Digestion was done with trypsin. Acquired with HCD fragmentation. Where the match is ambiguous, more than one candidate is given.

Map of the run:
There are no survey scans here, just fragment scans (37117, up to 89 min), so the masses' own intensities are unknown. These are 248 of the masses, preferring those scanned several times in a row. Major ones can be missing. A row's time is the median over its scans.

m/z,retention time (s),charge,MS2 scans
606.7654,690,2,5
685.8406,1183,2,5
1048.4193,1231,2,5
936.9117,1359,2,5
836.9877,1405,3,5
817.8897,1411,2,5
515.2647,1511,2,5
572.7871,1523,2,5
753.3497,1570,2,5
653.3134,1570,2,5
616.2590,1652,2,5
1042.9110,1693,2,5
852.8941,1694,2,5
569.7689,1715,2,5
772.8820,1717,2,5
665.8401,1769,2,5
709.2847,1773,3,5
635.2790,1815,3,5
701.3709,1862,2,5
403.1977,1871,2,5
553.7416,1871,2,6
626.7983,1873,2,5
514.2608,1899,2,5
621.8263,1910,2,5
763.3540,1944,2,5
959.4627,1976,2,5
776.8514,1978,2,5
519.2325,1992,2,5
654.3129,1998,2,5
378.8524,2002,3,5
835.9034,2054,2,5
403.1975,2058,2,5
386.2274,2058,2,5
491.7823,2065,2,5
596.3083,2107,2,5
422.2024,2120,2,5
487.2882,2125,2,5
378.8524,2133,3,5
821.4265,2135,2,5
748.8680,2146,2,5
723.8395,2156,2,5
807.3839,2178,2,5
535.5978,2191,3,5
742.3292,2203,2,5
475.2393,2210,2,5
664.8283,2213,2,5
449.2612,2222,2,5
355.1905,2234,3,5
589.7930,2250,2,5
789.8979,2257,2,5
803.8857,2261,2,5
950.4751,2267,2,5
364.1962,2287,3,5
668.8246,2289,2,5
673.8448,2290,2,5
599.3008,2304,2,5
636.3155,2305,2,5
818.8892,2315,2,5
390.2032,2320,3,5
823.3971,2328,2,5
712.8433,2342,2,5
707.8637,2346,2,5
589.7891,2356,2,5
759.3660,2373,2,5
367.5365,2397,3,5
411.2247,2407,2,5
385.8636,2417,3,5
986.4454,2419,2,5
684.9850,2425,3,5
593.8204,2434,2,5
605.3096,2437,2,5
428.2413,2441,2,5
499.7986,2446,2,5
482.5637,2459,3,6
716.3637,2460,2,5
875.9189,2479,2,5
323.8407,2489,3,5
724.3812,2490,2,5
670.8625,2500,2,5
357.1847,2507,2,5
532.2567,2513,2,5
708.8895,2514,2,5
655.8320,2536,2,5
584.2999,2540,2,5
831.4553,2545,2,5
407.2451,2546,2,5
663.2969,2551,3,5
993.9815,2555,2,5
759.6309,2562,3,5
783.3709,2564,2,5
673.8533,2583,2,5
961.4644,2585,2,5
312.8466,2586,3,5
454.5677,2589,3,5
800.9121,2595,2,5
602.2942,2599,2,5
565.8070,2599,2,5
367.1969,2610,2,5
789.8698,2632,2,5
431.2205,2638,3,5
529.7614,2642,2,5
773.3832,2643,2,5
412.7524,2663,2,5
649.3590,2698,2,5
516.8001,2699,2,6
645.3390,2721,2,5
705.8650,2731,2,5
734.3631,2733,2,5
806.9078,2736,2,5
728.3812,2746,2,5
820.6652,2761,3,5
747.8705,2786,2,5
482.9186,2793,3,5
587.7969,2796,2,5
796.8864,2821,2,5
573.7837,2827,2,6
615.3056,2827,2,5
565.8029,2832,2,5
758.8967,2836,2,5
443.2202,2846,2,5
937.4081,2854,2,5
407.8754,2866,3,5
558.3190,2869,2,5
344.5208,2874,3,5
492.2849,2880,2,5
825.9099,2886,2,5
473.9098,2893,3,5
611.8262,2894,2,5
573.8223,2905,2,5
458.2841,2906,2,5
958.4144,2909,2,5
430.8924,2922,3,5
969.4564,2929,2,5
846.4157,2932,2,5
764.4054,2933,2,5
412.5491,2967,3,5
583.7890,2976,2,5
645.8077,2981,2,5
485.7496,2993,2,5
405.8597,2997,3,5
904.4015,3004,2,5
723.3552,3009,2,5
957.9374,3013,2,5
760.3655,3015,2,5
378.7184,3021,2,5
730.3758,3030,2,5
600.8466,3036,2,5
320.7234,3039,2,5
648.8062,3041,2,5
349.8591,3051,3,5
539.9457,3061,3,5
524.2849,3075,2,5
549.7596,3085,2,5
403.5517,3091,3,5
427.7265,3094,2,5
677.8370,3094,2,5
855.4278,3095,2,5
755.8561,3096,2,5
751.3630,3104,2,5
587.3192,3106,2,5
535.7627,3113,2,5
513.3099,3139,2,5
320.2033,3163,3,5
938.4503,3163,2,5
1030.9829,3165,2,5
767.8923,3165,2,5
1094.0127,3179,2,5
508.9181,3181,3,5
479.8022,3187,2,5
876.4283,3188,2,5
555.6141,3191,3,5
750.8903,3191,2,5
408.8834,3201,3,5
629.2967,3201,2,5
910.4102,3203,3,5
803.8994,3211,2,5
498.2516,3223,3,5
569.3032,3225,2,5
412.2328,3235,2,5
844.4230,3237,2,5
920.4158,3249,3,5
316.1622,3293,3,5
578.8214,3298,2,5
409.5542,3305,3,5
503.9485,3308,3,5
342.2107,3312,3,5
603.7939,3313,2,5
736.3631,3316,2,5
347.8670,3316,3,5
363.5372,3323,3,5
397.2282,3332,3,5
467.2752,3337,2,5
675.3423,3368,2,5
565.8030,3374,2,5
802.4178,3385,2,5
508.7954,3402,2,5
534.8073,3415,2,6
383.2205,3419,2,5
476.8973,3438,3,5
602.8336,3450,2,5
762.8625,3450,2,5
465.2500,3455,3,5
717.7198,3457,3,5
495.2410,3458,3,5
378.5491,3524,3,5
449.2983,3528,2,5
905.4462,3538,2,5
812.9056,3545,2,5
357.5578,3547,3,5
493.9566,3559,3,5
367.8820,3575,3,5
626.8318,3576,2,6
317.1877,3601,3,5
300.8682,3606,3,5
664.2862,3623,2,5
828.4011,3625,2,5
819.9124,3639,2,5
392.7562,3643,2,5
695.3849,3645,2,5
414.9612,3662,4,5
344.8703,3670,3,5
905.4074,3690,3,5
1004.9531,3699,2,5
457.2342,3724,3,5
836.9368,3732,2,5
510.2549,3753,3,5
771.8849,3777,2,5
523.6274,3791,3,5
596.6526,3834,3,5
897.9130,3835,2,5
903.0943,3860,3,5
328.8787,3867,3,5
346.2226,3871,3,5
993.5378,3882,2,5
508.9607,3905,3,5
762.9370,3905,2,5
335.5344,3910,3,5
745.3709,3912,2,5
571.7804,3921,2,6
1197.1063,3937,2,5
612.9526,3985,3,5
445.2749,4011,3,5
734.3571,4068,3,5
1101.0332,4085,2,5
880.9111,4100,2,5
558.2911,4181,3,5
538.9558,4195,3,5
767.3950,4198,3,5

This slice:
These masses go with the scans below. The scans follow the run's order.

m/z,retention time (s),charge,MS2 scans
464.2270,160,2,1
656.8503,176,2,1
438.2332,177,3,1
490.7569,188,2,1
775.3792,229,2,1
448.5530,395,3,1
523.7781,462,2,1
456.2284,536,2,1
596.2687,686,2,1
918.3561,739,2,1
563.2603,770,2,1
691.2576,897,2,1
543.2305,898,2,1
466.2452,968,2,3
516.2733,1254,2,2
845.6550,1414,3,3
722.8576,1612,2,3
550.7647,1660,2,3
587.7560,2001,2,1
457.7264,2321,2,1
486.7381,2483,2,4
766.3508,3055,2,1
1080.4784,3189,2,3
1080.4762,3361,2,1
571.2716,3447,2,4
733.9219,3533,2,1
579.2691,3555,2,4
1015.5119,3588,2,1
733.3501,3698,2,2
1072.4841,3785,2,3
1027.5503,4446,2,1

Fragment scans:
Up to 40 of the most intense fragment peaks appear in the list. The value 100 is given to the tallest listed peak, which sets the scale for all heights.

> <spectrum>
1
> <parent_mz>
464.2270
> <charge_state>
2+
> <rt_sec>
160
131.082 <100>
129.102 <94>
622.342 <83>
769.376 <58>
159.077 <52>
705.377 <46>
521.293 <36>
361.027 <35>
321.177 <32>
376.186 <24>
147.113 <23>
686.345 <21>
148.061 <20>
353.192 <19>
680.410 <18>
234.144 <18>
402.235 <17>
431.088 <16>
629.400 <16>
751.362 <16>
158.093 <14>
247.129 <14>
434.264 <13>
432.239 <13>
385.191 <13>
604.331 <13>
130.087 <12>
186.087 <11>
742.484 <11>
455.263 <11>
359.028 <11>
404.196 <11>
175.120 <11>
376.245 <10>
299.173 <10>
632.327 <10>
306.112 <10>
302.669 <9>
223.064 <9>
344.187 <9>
Hits:
1. SAM[Oxidation]TSLSSK	99%
Annotated peaks:
m/z 129.102: y1-H2O
m/z 130.087: y1-NH3
m/z 131.082: a2
m/z 147.113: y1
m/z 159.077: b2
m/z 234.144: y2
m/z 302.669: y6-H2O 2+
m/z 306.112: b3
m/z 321.177: y3
m/z 353.192: y7-CH4SO 2+
m/z 376.186: y7-H2O 2+
m/z 385.191: y7 2+
m/z 434.264: y4
m/z 521.293: y5
m/z 604.331: y6-H2O
m/z 622.342: y6
m/z 705.377: y7-CH4SO
m/z 751.362: y7-H2O
m/z 769.376: y7
Likely interfering peptide: NAIVKPASK, 2+, precursor 464.29. Ions: b2 186.087, b3 299.173, y4 402.235, y6 629.400, y7 742.484

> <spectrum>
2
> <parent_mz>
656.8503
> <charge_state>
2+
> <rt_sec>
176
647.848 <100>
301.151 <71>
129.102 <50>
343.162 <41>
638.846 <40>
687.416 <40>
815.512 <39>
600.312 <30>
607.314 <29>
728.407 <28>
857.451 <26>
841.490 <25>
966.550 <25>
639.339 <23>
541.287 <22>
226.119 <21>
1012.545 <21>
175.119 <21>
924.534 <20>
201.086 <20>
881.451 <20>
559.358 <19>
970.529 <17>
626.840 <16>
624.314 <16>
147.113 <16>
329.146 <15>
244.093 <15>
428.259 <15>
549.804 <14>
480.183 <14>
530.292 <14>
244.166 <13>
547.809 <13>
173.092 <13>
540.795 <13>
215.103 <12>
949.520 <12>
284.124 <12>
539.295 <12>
Hits:
1. VDQIEKGNKPQG	99%
Annotated peaks:
m/z 215.103: b2
m/z 226.119: int(PQ)
m/z 244.093: int(DQ)
m/z 284.124: y3-NH3
m/z 301.151: y3
m/z 343.162: b3
m/z 540.795: y10-H2O 2+
m/z 541.287: y10-NH3 2+
m/z 549.804: y10 2+
m/z 600.312: y6
m/z 607.314: y11 2+
m/z 647.848: parent-H2O 2+
m/z 728.407: y7
m/z 857.451: y8
m/z 970.529: y9
m/z 1012.545: b9

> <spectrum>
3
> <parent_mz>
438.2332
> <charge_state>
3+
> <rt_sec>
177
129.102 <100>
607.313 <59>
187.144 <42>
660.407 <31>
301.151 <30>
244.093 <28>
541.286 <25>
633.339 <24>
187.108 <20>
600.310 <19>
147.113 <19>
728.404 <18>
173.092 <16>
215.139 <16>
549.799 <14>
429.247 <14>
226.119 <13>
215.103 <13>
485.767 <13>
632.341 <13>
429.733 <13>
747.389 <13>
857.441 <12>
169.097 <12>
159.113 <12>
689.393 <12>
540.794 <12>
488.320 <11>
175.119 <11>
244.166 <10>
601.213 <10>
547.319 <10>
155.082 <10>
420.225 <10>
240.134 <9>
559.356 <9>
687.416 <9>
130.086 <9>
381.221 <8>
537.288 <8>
The same neutral mass as scan 2, in a different charge state and at about the same time. Shared peaks include that scan's b2, y3, y6, y7, y8, y10 2+ and y11 2+.
Hits:
1. VDQIEKGNKPQG	99%
Annotated peaks:
m/z 187.108: a2
m/z 215.103: b2
m/z 301.151: y3
m/z 420.225: y8-H2O 2+
m/z 429.247: y4
m/z 485.767: y9 2+
m/z 540.794: y10-H2O 2+
m/z 541.286: y10-NH3 2+
m/z 549.799: y10 2+
m/z 600.310: y6
m/z 607.313: y11 2+
m/z 728.404: y7
m/z 857.441: y8

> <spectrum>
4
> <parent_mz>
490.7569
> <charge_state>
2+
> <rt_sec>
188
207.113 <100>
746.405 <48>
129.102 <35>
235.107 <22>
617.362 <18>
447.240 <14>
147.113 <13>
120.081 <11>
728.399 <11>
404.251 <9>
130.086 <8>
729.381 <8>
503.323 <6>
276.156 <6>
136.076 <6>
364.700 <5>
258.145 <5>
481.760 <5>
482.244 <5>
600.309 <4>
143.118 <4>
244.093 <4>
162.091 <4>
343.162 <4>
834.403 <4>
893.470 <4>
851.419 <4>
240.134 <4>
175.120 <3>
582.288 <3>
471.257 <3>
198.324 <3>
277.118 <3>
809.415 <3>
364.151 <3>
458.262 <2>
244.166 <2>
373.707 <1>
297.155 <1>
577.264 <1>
Hits:
1. SFENVKEK	99%
Annotated peaks:
m/z 120.081: immonium F
m/z 129.102: y1-H2O
m/z 130.086: y1-NH3
m/z 147.113: y1
m/z 207.113: a2
m/z 235.107: b2
m/z 244.093: int(EN)
m/z 258.145: y2-H2O
m/z 276.156: y2
m/z 277.118: int(FE)
m/z 343.162: int(ENV)
m/z 364.151: b3
m/z 364.700: y6-H2O 2+
m/z 373.707: y6 2+
m/z 404.251: y3
m/z 447.240: y7 2+
m/z 471.257: int(ENVK)
m/z 482.244: parent-NH3 2+
m/z 503.323: y4
m/z 577.264: b5
m/z 617.362: y5
m/z 728.399: y6-H2O
m/z 729.381: y6-NH3
m/z 746.405: y6
m/z 834.403: b7
m/z 893.470: y7

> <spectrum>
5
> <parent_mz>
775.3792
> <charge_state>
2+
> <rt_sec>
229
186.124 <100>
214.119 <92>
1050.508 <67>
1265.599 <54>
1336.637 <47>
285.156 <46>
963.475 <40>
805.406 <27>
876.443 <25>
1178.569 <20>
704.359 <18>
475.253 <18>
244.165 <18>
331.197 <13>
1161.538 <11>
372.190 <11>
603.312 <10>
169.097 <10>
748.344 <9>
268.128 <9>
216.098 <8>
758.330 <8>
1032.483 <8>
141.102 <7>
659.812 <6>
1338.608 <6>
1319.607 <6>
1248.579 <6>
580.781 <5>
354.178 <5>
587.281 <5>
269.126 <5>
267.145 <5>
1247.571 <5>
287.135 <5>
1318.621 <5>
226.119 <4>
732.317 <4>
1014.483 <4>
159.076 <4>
Hits:
1. NVASQSSATTQGSSPK	99%
Annotated peaks:
m/z 159.076: int(AS)
m/z 186.124: a2
m/z 214.119: b2
m/z 216.098: int(SQ)
m/z 244.165: y2
m/z 267.145: b3-H2O
m/z 268.128: b3-NH3
m/z 269.126: int(ASQ-H2O)
m/z 285.156: b3
m/z 287.135: int(ASQ)
m/z 331.197: y3
m/z 354.178: b4-H2O
m/z 372.190: b4
m/z 475.253: y5
m/z 580.781: y12-H2O 2+
m/z 587.281: b6
m/z 603.312: y6
m/z 659.812: y14-H2O 2+
m/z 704.359: y7
m/z 805.406: y8
m/z 876.443: y9
m/z 963.475: y10
m/z 1050.508: y11
m/z 1161.538: y12-NH3
m/z 1178.569: y12
m/z 1248.579: y13-NH3
m/z 1265.599: y13
m/z 1318.621: y14-H2O
m/z 1319.607: y14-NH3
m/z 1336.637: y14

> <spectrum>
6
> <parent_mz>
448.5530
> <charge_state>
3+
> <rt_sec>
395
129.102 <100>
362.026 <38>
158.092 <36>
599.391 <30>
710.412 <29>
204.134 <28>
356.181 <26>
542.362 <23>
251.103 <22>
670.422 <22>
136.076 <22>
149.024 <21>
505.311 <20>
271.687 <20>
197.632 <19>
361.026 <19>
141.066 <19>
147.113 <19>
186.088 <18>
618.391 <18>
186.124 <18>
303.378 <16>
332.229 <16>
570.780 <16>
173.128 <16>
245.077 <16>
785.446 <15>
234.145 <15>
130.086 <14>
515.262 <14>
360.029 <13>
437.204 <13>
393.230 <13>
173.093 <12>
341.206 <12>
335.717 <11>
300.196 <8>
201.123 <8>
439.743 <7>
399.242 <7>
Hits:
1. NAEDEDAGPLKGK	99%
Annotated peaks:
m/z 129.102: y1-H2O
m/z 130.086: y1-NH3
m/z 147.113: y1
m/z 158.092: a2
m/z 186.088: b2
m/z 186.124: y2-H2O
m/z 204.134: y2
m/z 271.687: y5 2+
m/z 300.196: y6 2+
m/z 332.229: y3
m/z 335.717: y7 2+
m/z 393.230: y8 2+
m/z 515.262: y10 2+
m/z 542.362: y5
m/z 570.780: y11-H2O 2+
m/z 599.391: y6
m/z 670.422: y7
m/z 785.446: y8

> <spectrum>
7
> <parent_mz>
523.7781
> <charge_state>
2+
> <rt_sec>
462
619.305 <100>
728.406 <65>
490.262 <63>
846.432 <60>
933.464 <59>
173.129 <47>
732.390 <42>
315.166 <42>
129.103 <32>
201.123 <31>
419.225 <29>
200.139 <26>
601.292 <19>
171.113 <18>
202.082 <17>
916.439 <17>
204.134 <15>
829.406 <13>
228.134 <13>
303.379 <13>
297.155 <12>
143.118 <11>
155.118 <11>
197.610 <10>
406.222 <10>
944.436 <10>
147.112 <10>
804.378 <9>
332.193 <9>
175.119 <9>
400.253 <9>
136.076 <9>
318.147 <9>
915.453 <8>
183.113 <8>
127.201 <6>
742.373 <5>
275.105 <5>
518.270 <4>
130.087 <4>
Hits:
1. LSNLEASQGK	99%
Annotated peaks:
m/z 129.103: y1-H2O
m/z 130.087: y1-NH3
m/z 147.112: y1
m/z 173.129: a2
m/z 183.113: b2-H2O
m/z 200.139: int(NL-CO)
m/z 201.123: b2
m/z 202.082: int(SN)
m/z 204.134: y2
m/z 228.134: int(NL)
m/z 297.155: b3-H2O
m/z 315.166: b3
m/z 332.193: y3
m/z 419.225: y4
m/z 490.262: y5
m/z 601.292: y6-H2O
m/z 619.305: y6
m/z 732.390: y7
m/z 829.406: y8-NH3
m/z 846.432: y8
m/z 915.453: y9-H2O
m/z 916.439: y9-NH3
m/z 933.464: y9

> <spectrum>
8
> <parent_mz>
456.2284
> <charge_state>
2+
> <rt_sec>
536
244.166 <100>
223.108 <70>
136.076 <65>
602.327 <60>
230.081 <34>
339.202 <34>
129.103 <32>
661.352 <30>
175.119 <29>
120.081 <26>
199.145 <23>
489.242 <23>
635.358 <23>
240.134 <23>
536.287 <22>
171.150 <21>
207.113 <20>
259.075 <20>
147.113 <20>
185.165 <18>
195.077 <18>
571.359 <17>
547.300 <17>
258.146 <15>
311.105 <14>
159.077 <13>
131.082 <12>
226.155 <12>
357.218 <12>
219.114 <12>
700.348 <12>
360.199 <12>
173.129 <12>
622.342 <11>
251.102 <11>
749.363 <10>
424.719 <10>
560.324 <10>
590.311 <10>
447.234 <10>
Compared with scan 1, the neutral mass is about 16.00 Da lighter. Recurring here: that scan's b2, y1 and y6.
Hits:
1. SAMTSLSSK	90%
Annotated peaks:
m/z 129.103: y1-H2O
m/z 131.082: a2
m/z 147.113: y1
m/z 159.077: b2
m/z 622.342: y6

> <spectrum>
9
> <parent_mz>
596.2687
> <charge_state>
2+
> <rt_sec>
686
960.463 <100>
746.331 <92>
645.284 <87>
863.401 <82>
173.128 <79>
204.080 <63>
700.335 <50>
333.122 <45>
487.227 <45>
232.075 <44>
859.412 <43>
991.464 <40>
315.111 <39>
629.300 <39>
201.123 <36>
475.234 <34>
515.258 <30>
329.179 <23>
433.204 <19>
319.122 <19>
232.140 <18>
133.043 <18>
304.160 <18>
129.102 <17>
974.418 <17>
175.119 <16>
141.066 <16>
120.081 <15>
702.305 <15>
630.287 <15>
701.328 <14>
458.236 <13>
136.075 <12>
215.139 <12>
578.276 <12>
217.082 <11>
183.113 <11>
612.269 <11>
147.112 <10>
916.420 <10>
Hits:
1. C[Carbamidomethyl]ATITPDEER	99%
Annotated peaks:
m/z 133.043: a1
m/z 175.119: y1
m/z 204.080: a2
m/z 215.139: int(TI)
m/z 232.075: b2
m/z 304.160: y2
m/z 315.111: b3-H2O
m/z 333.122: b3
m/z 433.204: y3
m/z 645.284: y5
m/z 746.331: y6
m/z 859.412: y7
m/z 960.463: y8

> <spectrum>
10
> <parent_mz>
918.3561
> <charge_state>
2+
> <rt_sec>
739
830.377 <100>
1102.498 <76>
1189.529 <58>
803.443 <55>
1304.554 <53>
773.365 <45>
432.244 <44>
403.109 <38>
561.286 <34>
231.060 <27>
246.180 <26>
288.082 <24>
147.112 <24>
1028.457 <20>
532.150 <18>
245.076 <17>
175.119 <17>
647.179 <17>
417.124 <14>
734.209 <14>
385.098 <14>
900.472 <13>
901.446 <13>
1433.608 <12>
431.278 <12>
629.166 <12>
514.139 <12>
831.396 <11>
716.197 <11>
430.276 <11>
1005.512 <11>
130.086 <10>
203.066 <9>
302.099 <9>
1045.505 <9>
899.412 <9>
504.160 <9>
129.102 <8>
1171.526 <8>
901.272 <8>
Hits:
1. DDGDEDSGQSGPDEGEVK	99%
Annotated peaks:
m/z 129.102: y1-H2O
m/z 130.086: y1-NH3
m/z 147.112: y1
m/z 203.066: a2
m/z 231.060: b2
m/z 245.076: int(DE)
m/z 246.180: y2
m/z 288.082: b3
m/z 302.099: int(GDE)
m/z 385.098: b4-H2O
m/z 403.109: b4
m/z 417.124: int(DGDE)
m/z 432.244: y4
m/z 514.139: b5-H2O
m/z 532.150: b5
m/z 561.286: y5
m/z 629.166: b6-H2O
m/z 647.179: b6
m/z 716.197: b7-H2O
m/z 734.209: b7
m/z 773.365: y7
m/z 899.412: y9-H2O
m/z 901.272: b9-H2O
m/z 1028.457: y10-NH3
m/z 1102.498: y11
m/z 1171.526: y12-H2O
m/z 1189.529: y12
m/z 1304.554: y13
m/z 1433.608: y14

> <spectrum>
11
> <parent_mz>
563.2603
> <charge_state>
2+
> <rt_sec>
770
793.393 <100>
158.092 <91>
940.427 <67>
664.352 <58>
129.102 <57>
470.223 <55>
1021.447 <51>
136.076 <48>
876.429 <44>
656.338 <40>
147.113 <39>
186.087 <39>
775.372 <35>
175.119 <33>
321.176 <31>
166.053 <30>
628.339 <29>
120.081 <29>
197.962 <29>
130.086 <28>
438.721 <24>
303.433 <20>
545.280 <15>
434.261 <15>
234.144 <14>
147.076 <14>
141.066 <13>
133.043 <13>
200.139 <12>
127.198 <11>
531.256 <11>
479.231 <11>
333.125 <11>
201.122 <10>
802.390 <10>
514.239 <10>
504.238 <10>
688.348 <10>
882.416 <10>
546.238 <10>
Hits: no reliable match

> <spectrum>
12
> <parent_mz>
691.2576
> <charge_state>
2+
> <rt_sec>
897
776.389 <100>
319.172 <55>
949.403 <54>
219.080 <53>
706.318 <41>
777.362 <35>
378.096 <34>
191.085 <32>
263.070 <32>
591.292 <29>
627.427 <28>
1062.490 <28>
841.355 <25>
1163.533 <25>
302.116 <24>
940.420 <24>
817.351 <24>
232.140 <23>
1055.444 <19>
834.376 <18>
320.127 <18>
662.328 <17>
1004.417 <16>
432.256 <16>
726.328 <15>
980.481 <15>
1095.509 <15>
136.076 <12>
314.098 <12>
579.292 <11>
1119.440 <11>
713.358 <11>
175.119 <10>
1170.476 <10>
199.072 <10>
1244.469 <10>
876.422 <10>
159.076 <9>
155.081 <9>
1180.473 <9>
Hits:
1. M[Oxidation]DDYDM[Dioxidation]MISGR	50%
2. M[Oxidation]DDYDMM[Dioxidation]ISGR	35%
Localization is not certain.
Annotated peaks, assuming the first:
m/z 136.076: immonium Y
m/z 175.119: y1
m/z 199.072: b2-CH4SO
m/z 232.140: y2
m/z 263.070: b2
m/z 314.098: b3-CH4SO
m/z 319.172: y3
m/z 378.096: b3
m/z 432.256: y4
m/z 726.328: y6
m/z 841.355: y7
m/z 1004.417: y8
m/z 1119.440: y9

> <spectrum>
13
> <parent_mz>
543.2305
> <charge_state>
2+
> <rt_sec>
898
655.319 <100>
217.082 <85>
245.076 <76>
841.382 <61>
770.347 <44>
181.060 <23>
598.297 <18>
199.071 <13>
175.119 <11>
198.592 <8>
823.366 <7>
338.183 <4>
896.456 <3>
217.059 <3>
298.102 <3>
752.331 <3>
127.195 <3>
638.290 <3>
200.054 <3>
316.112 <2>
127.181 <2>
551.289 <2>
Hits:
1. DEADGPYYR	99%
Annotated peaks:
m/z 175.119: y1
m/z 217.082: a2
m/z 245.076: b2
m/z 298.102: b3-H2O
m/z 316.112: b3
m/z 338.183: y2
m/z 598.297: y4
m/z 638.290: y5-NH3
m/z 655.319: y5
m/z 752.331: y6-H2O
m/z 770.347: y6
m/z 823.366: y7-H2O
m/z 841.382: y7

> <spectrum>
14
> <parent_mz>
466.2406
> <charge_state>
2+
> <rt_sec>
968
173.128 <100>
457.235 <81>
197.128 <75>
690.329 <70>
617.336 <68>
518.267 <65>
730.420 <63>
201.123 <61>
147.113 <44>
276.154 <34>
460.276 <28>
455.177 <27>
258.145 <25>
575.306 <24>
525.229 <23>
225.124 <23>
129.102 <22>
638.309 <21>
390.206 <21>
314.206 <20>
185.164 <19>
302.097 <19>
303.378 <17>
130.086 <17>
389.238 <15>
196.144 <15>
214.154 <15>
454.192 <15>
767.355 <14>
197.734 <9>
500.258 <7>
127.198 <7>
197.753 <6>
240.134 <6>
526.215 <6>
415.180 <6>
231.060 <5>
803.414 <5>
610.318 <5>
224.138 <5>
Hits:
1. QLDDALEK	99%
Annotated peaks:
m/z 129.102: y1-H2O
m/z 130.086: y1-NH3
m/z 147.113: y1
m/z 214.154: a2
m/z 224.138: b2-H2O
m/z 225.124: b2-NH3
m/z 231.060: int(DD)
m/z 258.145: y2-H2O
m/z 276.154: y2
m/z 302.097: int(DDA)
m/z 389.238: y3
m/z 415.180: int(LDDA)
m/z 454.192: b4-H2O
m/z 455.177: b4-NH3
m/z 457.235: parent-H2O 2+
m/z 460.276: y4
m/z 525.229: b5-H2O
m/z 526.215: b5-NH3
m/z 575.306: y5
m/z 638.309: b6-H2O
m/z 690.329: y6
m/z 767.355: b7-H2O
m/z 803.414: y7

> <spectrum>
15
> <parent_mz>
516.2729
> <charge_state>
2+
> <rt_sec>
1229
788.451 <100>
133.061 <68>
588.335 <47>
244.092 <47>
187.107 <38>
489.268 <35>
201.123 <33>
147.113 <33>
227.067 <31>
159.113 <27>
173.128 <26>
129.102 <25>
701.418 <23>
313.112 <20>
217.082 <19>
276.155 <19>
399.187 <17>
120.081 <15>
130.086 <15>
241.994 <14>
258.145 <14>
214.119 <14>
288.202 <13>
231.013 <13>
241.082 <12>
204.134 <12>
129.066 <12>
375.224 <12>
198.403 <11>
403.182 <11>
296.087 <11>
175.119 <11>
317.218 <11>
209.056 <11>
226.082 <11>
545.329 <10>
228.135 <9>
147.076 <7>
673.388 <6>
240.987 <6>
Hits:
1. DQSLVNVEK	99%
Annotated peaks:
m/z 129.102: y1-H2O
m/z 130.086: y1-NH3
m/z 147.113: y1
m/z 173.128: int(SL-CO)
m/z 201.123: int(SL)
m/z 214.119: int(VN)
m/z 226.082: b2-H2O
m/z 227.067: b2-NH3
m/z 244.092: b2
m/z 258.145: y2-H2O
m/z 276.155: y2
m/z 313.112: b3-H2O
m/z 375.224: y3
m/z 489.268: y4
m/z 588.335: y5
m/z 701.418: y6
m/z 788.451: y7

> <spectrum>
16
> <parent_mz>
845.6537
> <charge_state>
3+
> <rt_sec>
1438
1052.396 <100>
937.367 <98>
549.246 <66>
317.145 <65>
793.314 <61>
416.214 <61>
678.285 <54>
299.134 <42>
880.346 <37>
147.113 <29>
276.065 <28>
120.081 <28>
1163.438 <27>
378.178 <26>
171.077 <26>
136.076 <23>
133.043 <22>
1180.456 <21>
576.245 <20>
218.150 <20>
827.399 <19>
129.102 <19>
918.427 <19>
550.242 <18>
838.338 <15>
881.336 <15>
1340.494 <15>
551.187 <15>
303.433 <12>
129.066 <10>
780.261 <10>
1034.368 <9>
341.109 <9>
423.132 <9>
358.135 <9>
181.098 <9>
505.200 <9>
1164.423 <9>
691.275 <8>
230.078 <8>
Hits:
1. STQVC[Carbamidomethyl]DFQNDC[Carbamidomethyl]QDGSDEGNC[Carbamidomethyl]AK	99%
Annotated peaks:
m/z 120.081: immonium F
m/z 129.102: y1-H2O
m/z 133.043: immonium C(cam)
m/z 147.113: y1
m/z 171.077: b2-H2O
m/z 218.150: y2
m/z 230.078: int(ND)
m/z 276.065: int(C[Carbamidomethyl]D)
m/z 299.134: b3-H2O
m/z 317.145: b3
m/z 358.135: int(QND)
m/z 378.178: y3
m/z 416.214: b4
m/z 423.132: int(C[Carbamidomethyl]DF)
m/z 505.200: int(DFQN)
m/z 549.246: y5
m/z 576.245: b5
m/z 678.285: y6
m/z 691.275: b6
m/z 793.314: y7
m/z 838.338: b7
m/z 880.346: y8
m/z 937.367: y9
m/z 1052.396: y10
m/z 1180.456: y11
m/z 1340.494: y12

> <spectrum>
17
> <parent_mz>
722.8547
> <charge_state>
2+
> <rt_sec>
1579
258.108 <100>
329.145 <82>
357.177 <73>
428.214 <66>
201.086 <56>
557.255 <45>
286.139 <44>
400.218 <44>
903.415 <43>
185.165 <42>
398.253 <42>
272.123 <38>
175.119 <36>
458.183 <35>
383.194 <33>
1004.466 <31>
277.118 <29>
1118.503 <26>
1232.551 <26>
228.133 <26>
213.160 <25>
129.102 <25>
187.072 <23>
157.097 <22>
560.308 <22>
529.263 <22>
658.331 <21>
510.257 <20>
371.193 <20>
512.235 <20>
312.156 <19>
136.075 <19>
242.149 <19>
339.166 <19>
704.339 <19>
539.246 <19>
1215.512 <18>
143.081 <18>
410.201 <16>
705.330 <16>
Hits:
1. VLNNTNEQDLER	90%
Annotated peaks:
m/z 175.119: y1
m/z 185.165: a2
m/z 213.160: b2
m/z 357.177: int(QDL)
m/z 400.218: y3-NH3
m/z 903.415: y7
m/z 1004.466: y8
m/z 1118.503: y9
m/z 1232.551: y10

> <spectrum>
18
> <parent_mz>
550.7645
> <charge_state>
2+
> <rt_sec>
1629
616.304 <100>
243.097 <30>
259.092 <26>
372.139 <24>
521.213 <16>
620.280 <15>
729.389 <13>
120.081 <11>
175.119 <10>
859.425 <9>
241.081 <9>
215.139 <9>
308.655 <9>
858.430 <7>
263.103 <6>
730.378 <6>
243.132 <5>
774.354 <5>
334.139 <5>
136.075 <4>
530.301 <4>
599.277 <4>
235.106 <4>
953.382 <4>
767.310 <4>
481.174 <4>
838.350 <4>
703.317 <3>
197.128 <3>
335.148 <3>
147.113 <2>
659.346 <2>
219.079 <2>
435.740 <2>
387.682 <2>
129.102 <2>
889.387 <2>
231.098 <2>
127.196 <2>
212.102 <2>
Hits:
1. [Acetyl]-AEEIPNTER	99%
Annotated peaks:
m/z 175.119: y1
m/z 212.102: int(PN)
m/z 215.139: int(EI-CO)
m/z 231.098: int(TE)
m/z 241.081: int(EE-H2O)
m/z 243.097: b2
m/z 243.132: int(EI)
m/z 259.092: int(EE)
m/z 308.655: y5 2+
m/z 372.139: b3
m/z 599.277: y5-NH3
m/z 616.304: y5
m/z 729.389: y6
m/z 858.430: y7

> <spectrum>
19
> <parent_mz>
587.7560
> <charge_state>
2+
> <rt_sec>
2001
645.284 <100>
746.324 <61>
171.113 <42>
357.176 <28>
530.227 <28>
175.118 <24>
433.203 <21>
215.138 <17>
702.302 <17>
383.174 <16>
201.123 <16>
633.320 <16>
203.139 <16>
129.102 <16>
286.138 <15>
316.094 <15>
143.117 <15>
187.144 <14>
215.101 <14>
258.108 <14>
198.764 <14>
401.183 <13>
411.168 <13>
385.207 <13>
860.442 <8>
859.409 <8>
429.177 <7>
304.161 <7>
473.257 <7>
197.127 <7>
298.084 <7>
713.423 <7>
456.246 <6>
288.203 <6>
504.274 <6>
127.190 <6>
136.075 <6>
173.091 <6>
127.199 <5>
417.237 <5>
Relative to scan 9, this peptide measures about 17.03 Da lighter. Shared peaks include that scan's y1, y2, y3, y5, y6 and y7. Moved by the same mass: that scan's b3 to 316.094.
Hits:
1. C[Pyro-carbamidomethyl]ATITPDEER	70%
Annotated peaks:
m/z 173.091: int(AT)
m/z 175.118: y1
m/z 187.144: int(TI-CO)
m/z 197.127: int(TI-H2O)
m/z 215.138: int(TI)
m/z 298.084: b3-H2O
m/z 304.161: y2
m/z 316.094: b3
m/z 401.183: a4
m/z 411.168: b4-H2O
m/z 429.177: b4
m/z 433.203: y3
m/z 530.227: b5
m/z 645.284: y5
m/z 746.324: y6
m/z 859.409: y7

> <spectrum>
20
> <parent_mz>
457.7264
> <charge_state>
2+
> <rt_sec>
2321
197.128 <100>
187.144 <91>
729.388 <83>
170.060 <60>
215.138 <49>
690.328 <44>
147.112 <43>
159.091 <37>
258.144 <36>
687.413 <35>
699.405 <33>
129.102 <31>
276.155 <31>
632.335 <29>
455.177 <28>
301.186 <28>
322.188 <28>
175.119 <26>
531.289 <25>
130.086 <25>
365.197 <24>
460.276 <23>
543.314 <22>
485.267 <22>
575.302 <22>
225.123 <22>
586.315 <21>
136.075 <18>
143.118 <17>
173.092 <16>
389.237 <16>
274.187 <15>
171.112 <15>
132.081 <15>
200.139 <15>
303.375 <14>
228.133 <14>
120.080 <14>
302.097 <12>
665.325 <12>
Compared with scan 14, the neutral mass is about 17.03 Da lighter. Shared peaks include that scan's y1, y2, y3, y4, y5 and y6.
Hits:
1. [Gln->pyro-Glu]-QLDDALEK	99%
Annotated peaks:
m/z 129.102: y1-H2O
m/z 130.086: y1-NH3
m/z 147.112: y1
m/z 197.128: a2
m/z 225.123: b2
m/z 258.144: y2-H2O
m/z 276.155: y2
m/z 302.097: int(DDA)
m/z 389.237: y3
m/z 455.177: b4
m/z 460.276: y4
m/z 575.302: y5
m/z 690.328: y6

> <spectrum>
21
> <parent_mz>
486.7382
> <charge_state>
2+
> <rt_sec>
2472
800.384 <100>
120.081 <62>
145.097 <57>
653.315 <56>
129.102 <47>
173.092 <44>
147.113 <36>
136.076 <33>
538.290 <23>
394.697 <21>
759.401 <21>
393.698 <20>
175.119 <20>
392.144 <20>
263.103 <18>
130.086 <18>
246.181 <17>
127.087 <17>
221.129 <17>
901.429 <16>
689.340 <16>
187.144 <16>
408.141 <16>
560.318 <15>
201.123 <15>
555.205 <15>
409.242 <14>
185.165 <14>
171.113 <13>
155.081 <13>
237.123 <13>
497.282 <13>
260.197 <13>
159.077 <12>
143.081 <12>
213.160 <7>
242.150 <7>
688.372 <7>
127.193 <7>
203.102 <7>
Hits:
1. ATFDEYVK	99%
Annotated peaks:
m/z 120.081: immonium F
m/z 129.102: y1-H2O
m/z 130.086: y1-NH3
m/z 136.076: immonium Y
m/z 145.097: a2
m/z 147.113: y1
m/z 155.081: b2-H2O
m/z 173.092: b2
m/z 246.181: y2
m/z 263.103: int(FD)
m/z 392.144: int(FDE)
m/z 408.141: int(DEY)
m/z 409.242: y3
m/z 538.290: y4
m/z 555.205: int(FDEY)
m/z 653.315: y5
m/z 800.384: y6
m/z 901.429: y7

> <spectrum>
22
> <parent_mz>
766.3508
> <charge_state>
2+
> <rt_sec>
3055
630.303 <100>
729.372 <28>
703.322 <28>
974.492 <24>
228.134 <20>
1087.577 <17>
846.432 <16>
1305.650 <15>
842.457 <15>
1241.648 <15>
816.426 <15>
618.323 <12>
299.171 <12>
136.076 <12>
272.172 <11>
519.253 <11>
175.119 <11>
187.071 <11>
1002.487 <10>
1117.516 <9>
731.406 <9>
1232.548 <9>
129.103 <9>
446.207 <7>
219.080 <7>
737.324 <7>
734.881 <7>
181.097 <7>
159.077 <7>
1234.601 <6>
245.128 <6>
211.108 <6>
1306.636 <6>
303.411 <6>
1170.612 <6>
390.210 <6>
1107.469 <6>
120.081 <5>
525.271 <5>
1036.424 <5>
Hits:
1. GELDDC[Carbamidomethyl]IVPC[Carbamidomethyl]TPR	99%
Annotated peaks:
m/z 159.077: a2
m/z 175.119: y1
m/z 187.071: b2
m/z 272.172: y2
m/z 630.303: y5
m/z 729.372: y6
m/z 842.457: y7
m/z 1002.487: y8
m/z 1117.516: y9
m/z 1232.548: y10
Likely interfering peptide: VQAM[Oxidation]IQDIVEQSR, 2+, precursor 766.89. Ions: b2 228.134, b3 299.171, y3 390.210, b4 446.207, y4 519.253, y5 618.323, y6 731.406, y7 846.432, y8 974.492, y9 1087.577, y11 1305.650

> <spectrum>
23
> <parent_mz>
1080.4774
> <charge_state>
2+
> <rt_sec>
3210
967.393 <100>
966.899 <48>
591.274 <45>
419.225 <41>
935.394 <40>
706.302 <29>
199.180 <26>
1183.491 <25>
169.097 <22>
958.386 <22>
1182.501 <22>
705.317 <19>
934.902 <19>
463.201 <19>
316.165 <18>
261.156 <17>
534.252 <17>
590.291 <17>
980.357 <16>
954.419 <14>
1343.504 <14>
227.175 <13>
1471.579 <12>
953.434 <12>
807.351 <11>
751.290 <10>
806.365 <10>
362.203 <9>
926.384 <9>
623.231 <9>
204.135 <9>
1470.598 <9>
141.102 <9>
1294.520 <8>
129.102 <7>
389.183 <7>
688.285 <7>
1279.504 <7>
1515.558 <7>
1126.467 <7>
Hits:
1. IIPGFM[Dioxidation]C[Carbamidomethyl]QGGDFTNGNGTGGK	35%
Annotated peaks:
m/z 129.102: y1-H2O
m/z 199.180: a2
m/z 204.135: y2
m/z 227.175: b2
m/z 261.156: y3
m/z 362.203: y4
m/z 419.225: y5
m/z 590.291: y7
m/z 958.386: y19-H2O 2+
m/z 967.393: y19 2+

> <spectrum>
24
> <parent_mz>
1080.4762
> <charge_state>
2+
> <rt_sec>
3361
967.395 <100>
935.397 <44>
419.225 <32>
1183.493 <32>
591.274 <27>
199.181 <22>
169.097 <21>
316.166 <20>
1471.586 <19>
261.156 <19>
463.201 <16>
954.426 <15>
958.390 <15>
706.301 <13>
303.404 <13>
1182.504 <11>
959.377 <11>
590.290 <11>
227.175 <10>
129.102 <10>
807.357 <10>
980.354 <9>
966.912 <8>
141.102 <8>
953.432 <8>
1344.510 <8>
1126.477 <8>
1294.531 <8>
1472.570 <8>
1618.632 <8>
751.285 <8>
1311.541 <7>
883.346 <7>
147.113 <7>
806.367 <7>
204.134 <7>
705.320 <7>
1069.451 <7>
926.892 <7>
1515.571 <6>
Hits:
1. IIPGFM[Dioxidation]C[Carbamidomethyl]QGGDFTNGNGTGGK	35%
Annotated peaks:
m/z 129.102: y1-H2O
m/z 147.113: y1
m/z 199.181: a2
m/z 204.134: y2
m/z 227.175: b2
m/z 261.156: y3
m/z 419.225: y5
m/z 590.290: y7
m/z 958.390: y19-H2O 2+
m/z 967.395: y19 2+

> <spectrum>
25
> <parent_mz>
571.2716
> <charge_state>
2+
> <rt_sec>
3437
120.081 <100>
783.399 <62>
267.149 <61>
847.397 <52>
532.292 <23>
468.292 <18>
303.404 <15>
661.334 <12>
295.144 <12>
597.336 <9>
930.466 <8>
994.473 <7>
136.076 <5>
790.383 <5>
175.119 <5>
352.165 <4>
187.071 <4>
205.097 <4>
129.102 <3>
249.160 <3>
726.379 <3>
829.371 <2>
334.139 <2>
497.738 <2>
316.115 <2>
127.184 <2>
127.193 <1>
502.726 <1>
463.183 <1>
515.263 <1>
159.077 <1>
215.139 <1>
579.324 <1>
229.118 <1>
Hits:
1. FFGEEPLM[Oxidation]R	99%
Annotated peaks:
m/z 120.081: immonium F
m/z 159.077: int(GE-CO)
m/z 175.119: y1
m/z 187.071: int(GE)
m/z 205.097: int(FG)
m/z 267.149: a2
m/z 295.144: b2
m/z 316.115: int(GEE)
m/z 334.139: int(FGE)
m/z 352.165: b3
m/z 463.183: int(FGEE)
m/z 468.292: y4-CH4SO
m/z 497.738: y8 2+
m/z 515.263: y4-NH3
m/z 532.292: y4
m/z 597.336: y5-CH4SO
m/z 661.334: y5
m/z 726.379: y6-CH4SO
m/z 783.399: y7-CH4SO
m/z 790.383: y6
m/z 847.397: y7
m/z 930.466: y8-CH4SO
m/z 994.473: y8

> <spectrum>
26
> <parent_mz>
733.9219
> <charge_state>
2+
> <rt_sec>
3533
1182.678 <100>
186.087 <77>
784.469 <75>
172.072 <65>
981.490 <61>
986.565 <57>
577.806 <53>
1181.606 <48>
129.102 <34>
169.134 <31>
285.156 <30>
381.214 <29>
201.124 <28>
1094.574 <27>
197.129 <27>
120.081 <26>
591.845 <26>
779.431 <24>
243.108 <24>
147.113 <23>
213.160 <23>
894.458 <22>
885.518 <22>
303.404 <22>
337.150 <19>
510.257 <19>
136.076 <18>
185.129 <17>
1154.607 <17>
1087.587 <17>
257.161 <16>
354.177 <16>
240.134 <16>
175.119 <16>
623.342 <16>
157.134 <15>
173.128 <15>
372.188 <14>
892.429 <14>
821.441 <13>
Hits:
1. ANVPVTTPALTLNR	90%
Annotated peaks:
m/z 175.119: y1
m/z 186.087: b2
m/z 257.161: a3
m/z 285.156: b3
m/z 591.845: y11 2+
m/z 784.469: y7
m/z 885.518: y8
m/z 986.565: y9
m/z 1182.678: y11

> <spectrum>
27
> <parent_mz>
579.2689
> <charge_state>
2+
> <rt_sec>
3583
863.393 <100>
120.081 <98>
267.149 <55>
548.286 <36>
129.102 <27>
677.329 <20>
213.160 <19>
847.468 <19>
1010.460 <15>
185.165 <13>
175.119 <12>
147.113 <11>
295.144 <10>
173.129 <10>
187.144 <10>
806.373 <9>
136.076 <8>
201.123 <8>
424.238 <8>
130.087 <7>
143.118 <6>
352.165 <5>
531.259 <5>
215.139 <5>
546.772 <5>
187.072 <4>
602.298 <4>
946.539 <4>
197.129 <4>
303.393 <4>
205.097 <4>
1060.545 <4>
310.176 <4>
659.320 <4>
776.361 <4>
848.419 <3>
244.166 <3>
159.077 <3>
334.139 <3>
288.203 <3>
Relative to scan 25, the neutral mass is about 15.99 Da heavier. The peaks in common include that scan's b2, b3 and y1. Shifted by that mass: scan 25's y4 to 548.286, y5 to 677.329, y6 to 806.373, y7 to 863.393, y8 to 1010.460.
Hits:
1. FFGEEPLM[Dioxidation]R	90%
Annotated peaks:
m/z 120.081: immonium F
m/z 159.077: int(GE-CO)
m/z 175.119: y1
m/z 187.072: int(GE)
m/z 205.097: int(FG)
m/z 267.149: a2
m/z 295.144: b2
m/z 334.139: int(FGE)
m/z 352.165: b3
m/z 531.259: y4-NH3
m/z 548.286: y4
m/z 659.320: y5-H2O
m/z 677.329: y5
m/z 806.373: y6
m/z 863.393: y7
m/z 1010.460: y8

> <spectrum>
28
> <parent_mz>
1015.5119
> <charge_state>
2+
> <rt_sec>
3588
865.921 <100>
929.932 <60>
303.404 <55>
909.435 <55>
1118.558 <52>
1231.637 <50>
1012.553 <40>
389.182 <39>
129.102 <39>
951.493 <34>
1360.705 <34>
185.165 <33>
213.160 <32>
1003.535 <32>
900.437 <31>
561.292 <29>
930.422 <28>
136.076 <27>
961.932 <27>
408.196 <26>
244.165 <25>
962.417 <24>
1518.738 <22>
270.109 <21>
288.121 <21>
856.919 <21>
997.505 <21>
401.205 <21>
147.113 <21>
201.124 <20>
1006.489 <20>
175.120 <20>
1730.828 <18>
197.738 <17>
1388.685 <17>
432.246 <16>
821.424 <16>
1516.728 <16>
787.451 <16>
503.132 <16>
Hits:
1. VISPDGTELDSEIIETSPK	99%
Annotated peaks:
m/z 129.102: y1-H2O
m/z 147.113: y1
m/z 185.165: a2
m/z 201.124: int(IS)
m/z 213.160: b2
m/z 244.165: y2
m/z 270.109: int(PDG)
m/z 288.121: int(GTE)
m/z 401.205: int(GTEL)
m/z 432.246: y4
m/z 561.292: y5
m/z 787.451: y7
m/z 856.919: y16-H2O 2+
m/z 865.921: y16 2+
m/z 900.437: y17-H2O 2+
m/z 909.435: y17 2+
m/z 1003.535: y9
m/z 1006.489: parent-H2O 2+
m/z 1118.558: y10
m/z 1231.637: y11
m/z 1360.705: y12
m/z 1518.738: y14
m/z 1730.828: y16

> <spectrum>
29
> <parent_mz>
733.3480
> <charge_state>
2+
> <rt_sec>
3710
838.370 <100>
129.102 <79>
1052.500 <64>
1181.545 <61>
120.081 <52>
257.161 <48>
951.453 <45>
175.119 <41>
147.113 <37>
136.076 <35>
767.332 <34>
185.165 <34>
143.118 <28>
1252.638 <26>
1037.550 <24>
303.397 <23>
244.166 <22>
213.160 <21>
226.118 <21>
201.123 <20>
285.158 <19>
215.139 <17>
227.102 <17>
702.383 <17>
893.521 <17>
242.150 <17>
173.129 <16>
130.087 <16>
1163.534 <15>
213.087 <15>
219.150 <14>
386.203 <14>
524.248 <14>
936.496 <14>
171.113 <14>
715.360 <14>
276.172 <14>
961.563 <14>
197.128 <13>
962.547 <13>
Hits:
1. GGGIETIANEFSDR	99%
Annotated peaks:
m/z 120.081: immonium F
m/z 175.119: y1
m/z 257.161: a4
m/z 285.158: b4
m/z 524.248: y4
m/z 767.332: y6
m/z 838.370: y7
m/z 951.453: y8
m/z 1052.500: y9
m/z 1163.534: y10-H2O
m/z 1181.545: y10

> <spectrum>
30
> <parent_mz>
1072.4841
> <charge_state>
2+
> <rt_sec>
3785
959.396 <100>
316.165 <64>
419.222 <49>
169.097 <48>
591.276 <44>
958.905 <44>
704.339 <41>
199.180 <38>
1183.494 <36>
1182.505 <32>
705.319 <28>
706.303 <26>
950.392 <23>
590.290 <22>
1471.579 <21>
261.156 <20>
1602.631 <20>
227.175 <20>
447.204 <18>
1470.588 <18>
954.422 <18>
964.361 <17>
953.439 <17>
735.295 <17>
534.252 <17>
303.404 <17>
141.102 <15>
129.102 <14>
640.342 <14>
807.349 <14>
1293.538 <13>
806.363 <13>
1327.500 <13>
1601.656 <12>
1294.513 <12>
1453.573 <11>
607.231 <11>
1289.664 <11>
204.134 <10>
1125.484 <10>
Hits:
1. IIPGFM[Oxidation]C[Carbamidomethyl]QGGDFTNGNGTGGK	90%
Annotated peaks:
m/z 129.102: y1-H2O
m/z 199.180: a2
m/z 204.134: y2
m/z 227.175: b2
m/z 261.156: y3
m/z 419.222: y5
m/z 590.290: y7
m/z 704.339: y8
m/z 950.392: y19-H2O 2+
m/z 959.396: y19 2+

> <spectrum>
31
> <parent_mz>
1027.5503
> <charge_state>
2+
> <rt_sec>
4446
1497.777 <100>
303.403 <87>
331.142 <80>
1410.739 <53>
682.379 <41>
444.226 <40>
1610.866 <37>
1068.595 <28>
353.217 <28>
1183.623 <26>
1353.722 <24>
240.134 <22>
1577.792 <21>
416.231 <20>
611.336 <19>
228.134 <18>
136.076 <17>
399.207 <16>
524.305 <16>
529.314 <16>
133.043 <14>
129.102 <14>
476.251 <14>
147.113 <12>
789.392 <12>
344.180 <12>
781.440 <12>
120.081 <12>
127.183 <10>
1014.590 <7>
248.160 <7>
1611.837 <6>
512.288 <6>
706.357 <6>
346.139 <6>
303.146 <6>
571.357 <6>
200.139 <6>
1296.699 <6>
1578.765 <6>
Hits:
1. IGC[Carbamidomethyl]LLSGGLDSSLVASYLTK	99%
Annotated peaks:
m/z 129.102: y1-H2O
m/z 133.043: immonium C(cam)
m/z 136.076: immonium Y
m/z 147.113: y1
m/z 228.134: int(GGL)
m/z 248.160: y2
m/z 303.146: a3
m/z 331.142: b3
m/z 416.231: a4
m/z 444.226: b4
m/z 524.305: y4
m/z 611.336: y5
m/z 682.379: y6
m/z 781.440: y7
m/z 1068.595: y10
m/z 1183.623: y11
m/z 1296.699: y12
m/z 1353.722: y13
m/z 1410.739: y14
m/z 1497.777: y15
m/z 1610.866: y16

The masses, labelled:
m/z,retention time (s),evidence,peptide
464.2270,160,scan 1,SAM[Oxidation]TSLSSK
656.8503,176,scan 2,VDQIEKGNKPQG
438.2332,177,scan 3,VDQIEKGNKPQG
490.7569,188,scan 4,SFENVKEK
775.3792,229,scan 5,NVASQSSATTQGSSPK
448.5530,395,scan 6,NAEDEDAGPLKGK
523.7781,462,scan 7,LSNLEASQGK
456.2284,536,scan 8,SAMTSLSSK
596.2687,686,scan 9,C[Carbamidomethyl]ATITPDEER
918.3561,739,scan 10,DDGDEDSGQSGPDEGEVK
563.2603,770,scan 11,unlabelled
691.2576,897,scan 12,M[Oxidation]DDYDM[Dioxidation]MISGR (site uncertain)
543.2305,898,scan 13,DEADGPYYR
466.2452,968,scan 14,QLDDALEK
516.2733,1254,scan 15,DQSLVNVEK
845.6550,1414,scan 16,STQVC[Carbamidomethyl]DFQNDC[Carbamidomethyl]QDGSDEGNC[Carbamidomethyl]AK
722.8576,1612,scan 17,VLNNTNEQDLER
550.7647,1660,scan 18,[Acetyl]-AEEIPNTER
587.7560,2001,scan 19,C[Pyro-carbamidomethyl]ATITPDEER (uncertain)
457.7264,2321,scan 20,[Gln->pyro-Glu]-QLDDALEK
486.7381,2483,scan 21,ATFDEYVK
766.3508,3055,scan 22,GELDDC[Carbamidomethyl]IVPC[Carbamidomethyl]TPR
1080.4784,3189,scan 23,IIPGFM[Dioxidation]C[Carbamidomethyl]QGGDFTNGNGTGGK (only a guess)
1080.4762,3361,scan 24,IIPGFM[Dioxidation]C[Carbamidomethyl]QGGDFTNGNGTGGK (only a guess)
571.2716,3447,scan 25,FFGEEPLM[Oxidation]R
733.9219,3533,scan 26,ANVPVTTPALTLNR
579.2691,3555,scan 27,FFGEEPLM[Dioxidation]R
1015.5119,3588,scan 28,VISPDGTELDSEIIETSPK
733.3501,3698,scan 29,GGGIETIANEFSDR
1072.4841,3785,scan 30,IIPGFM[Oxidation]C[Carbamidomethyl]QGGDFTNGNGTGGK
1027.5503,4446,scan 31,IGC[Carbamidomethyl]LLSGGLDSSLVASYLTK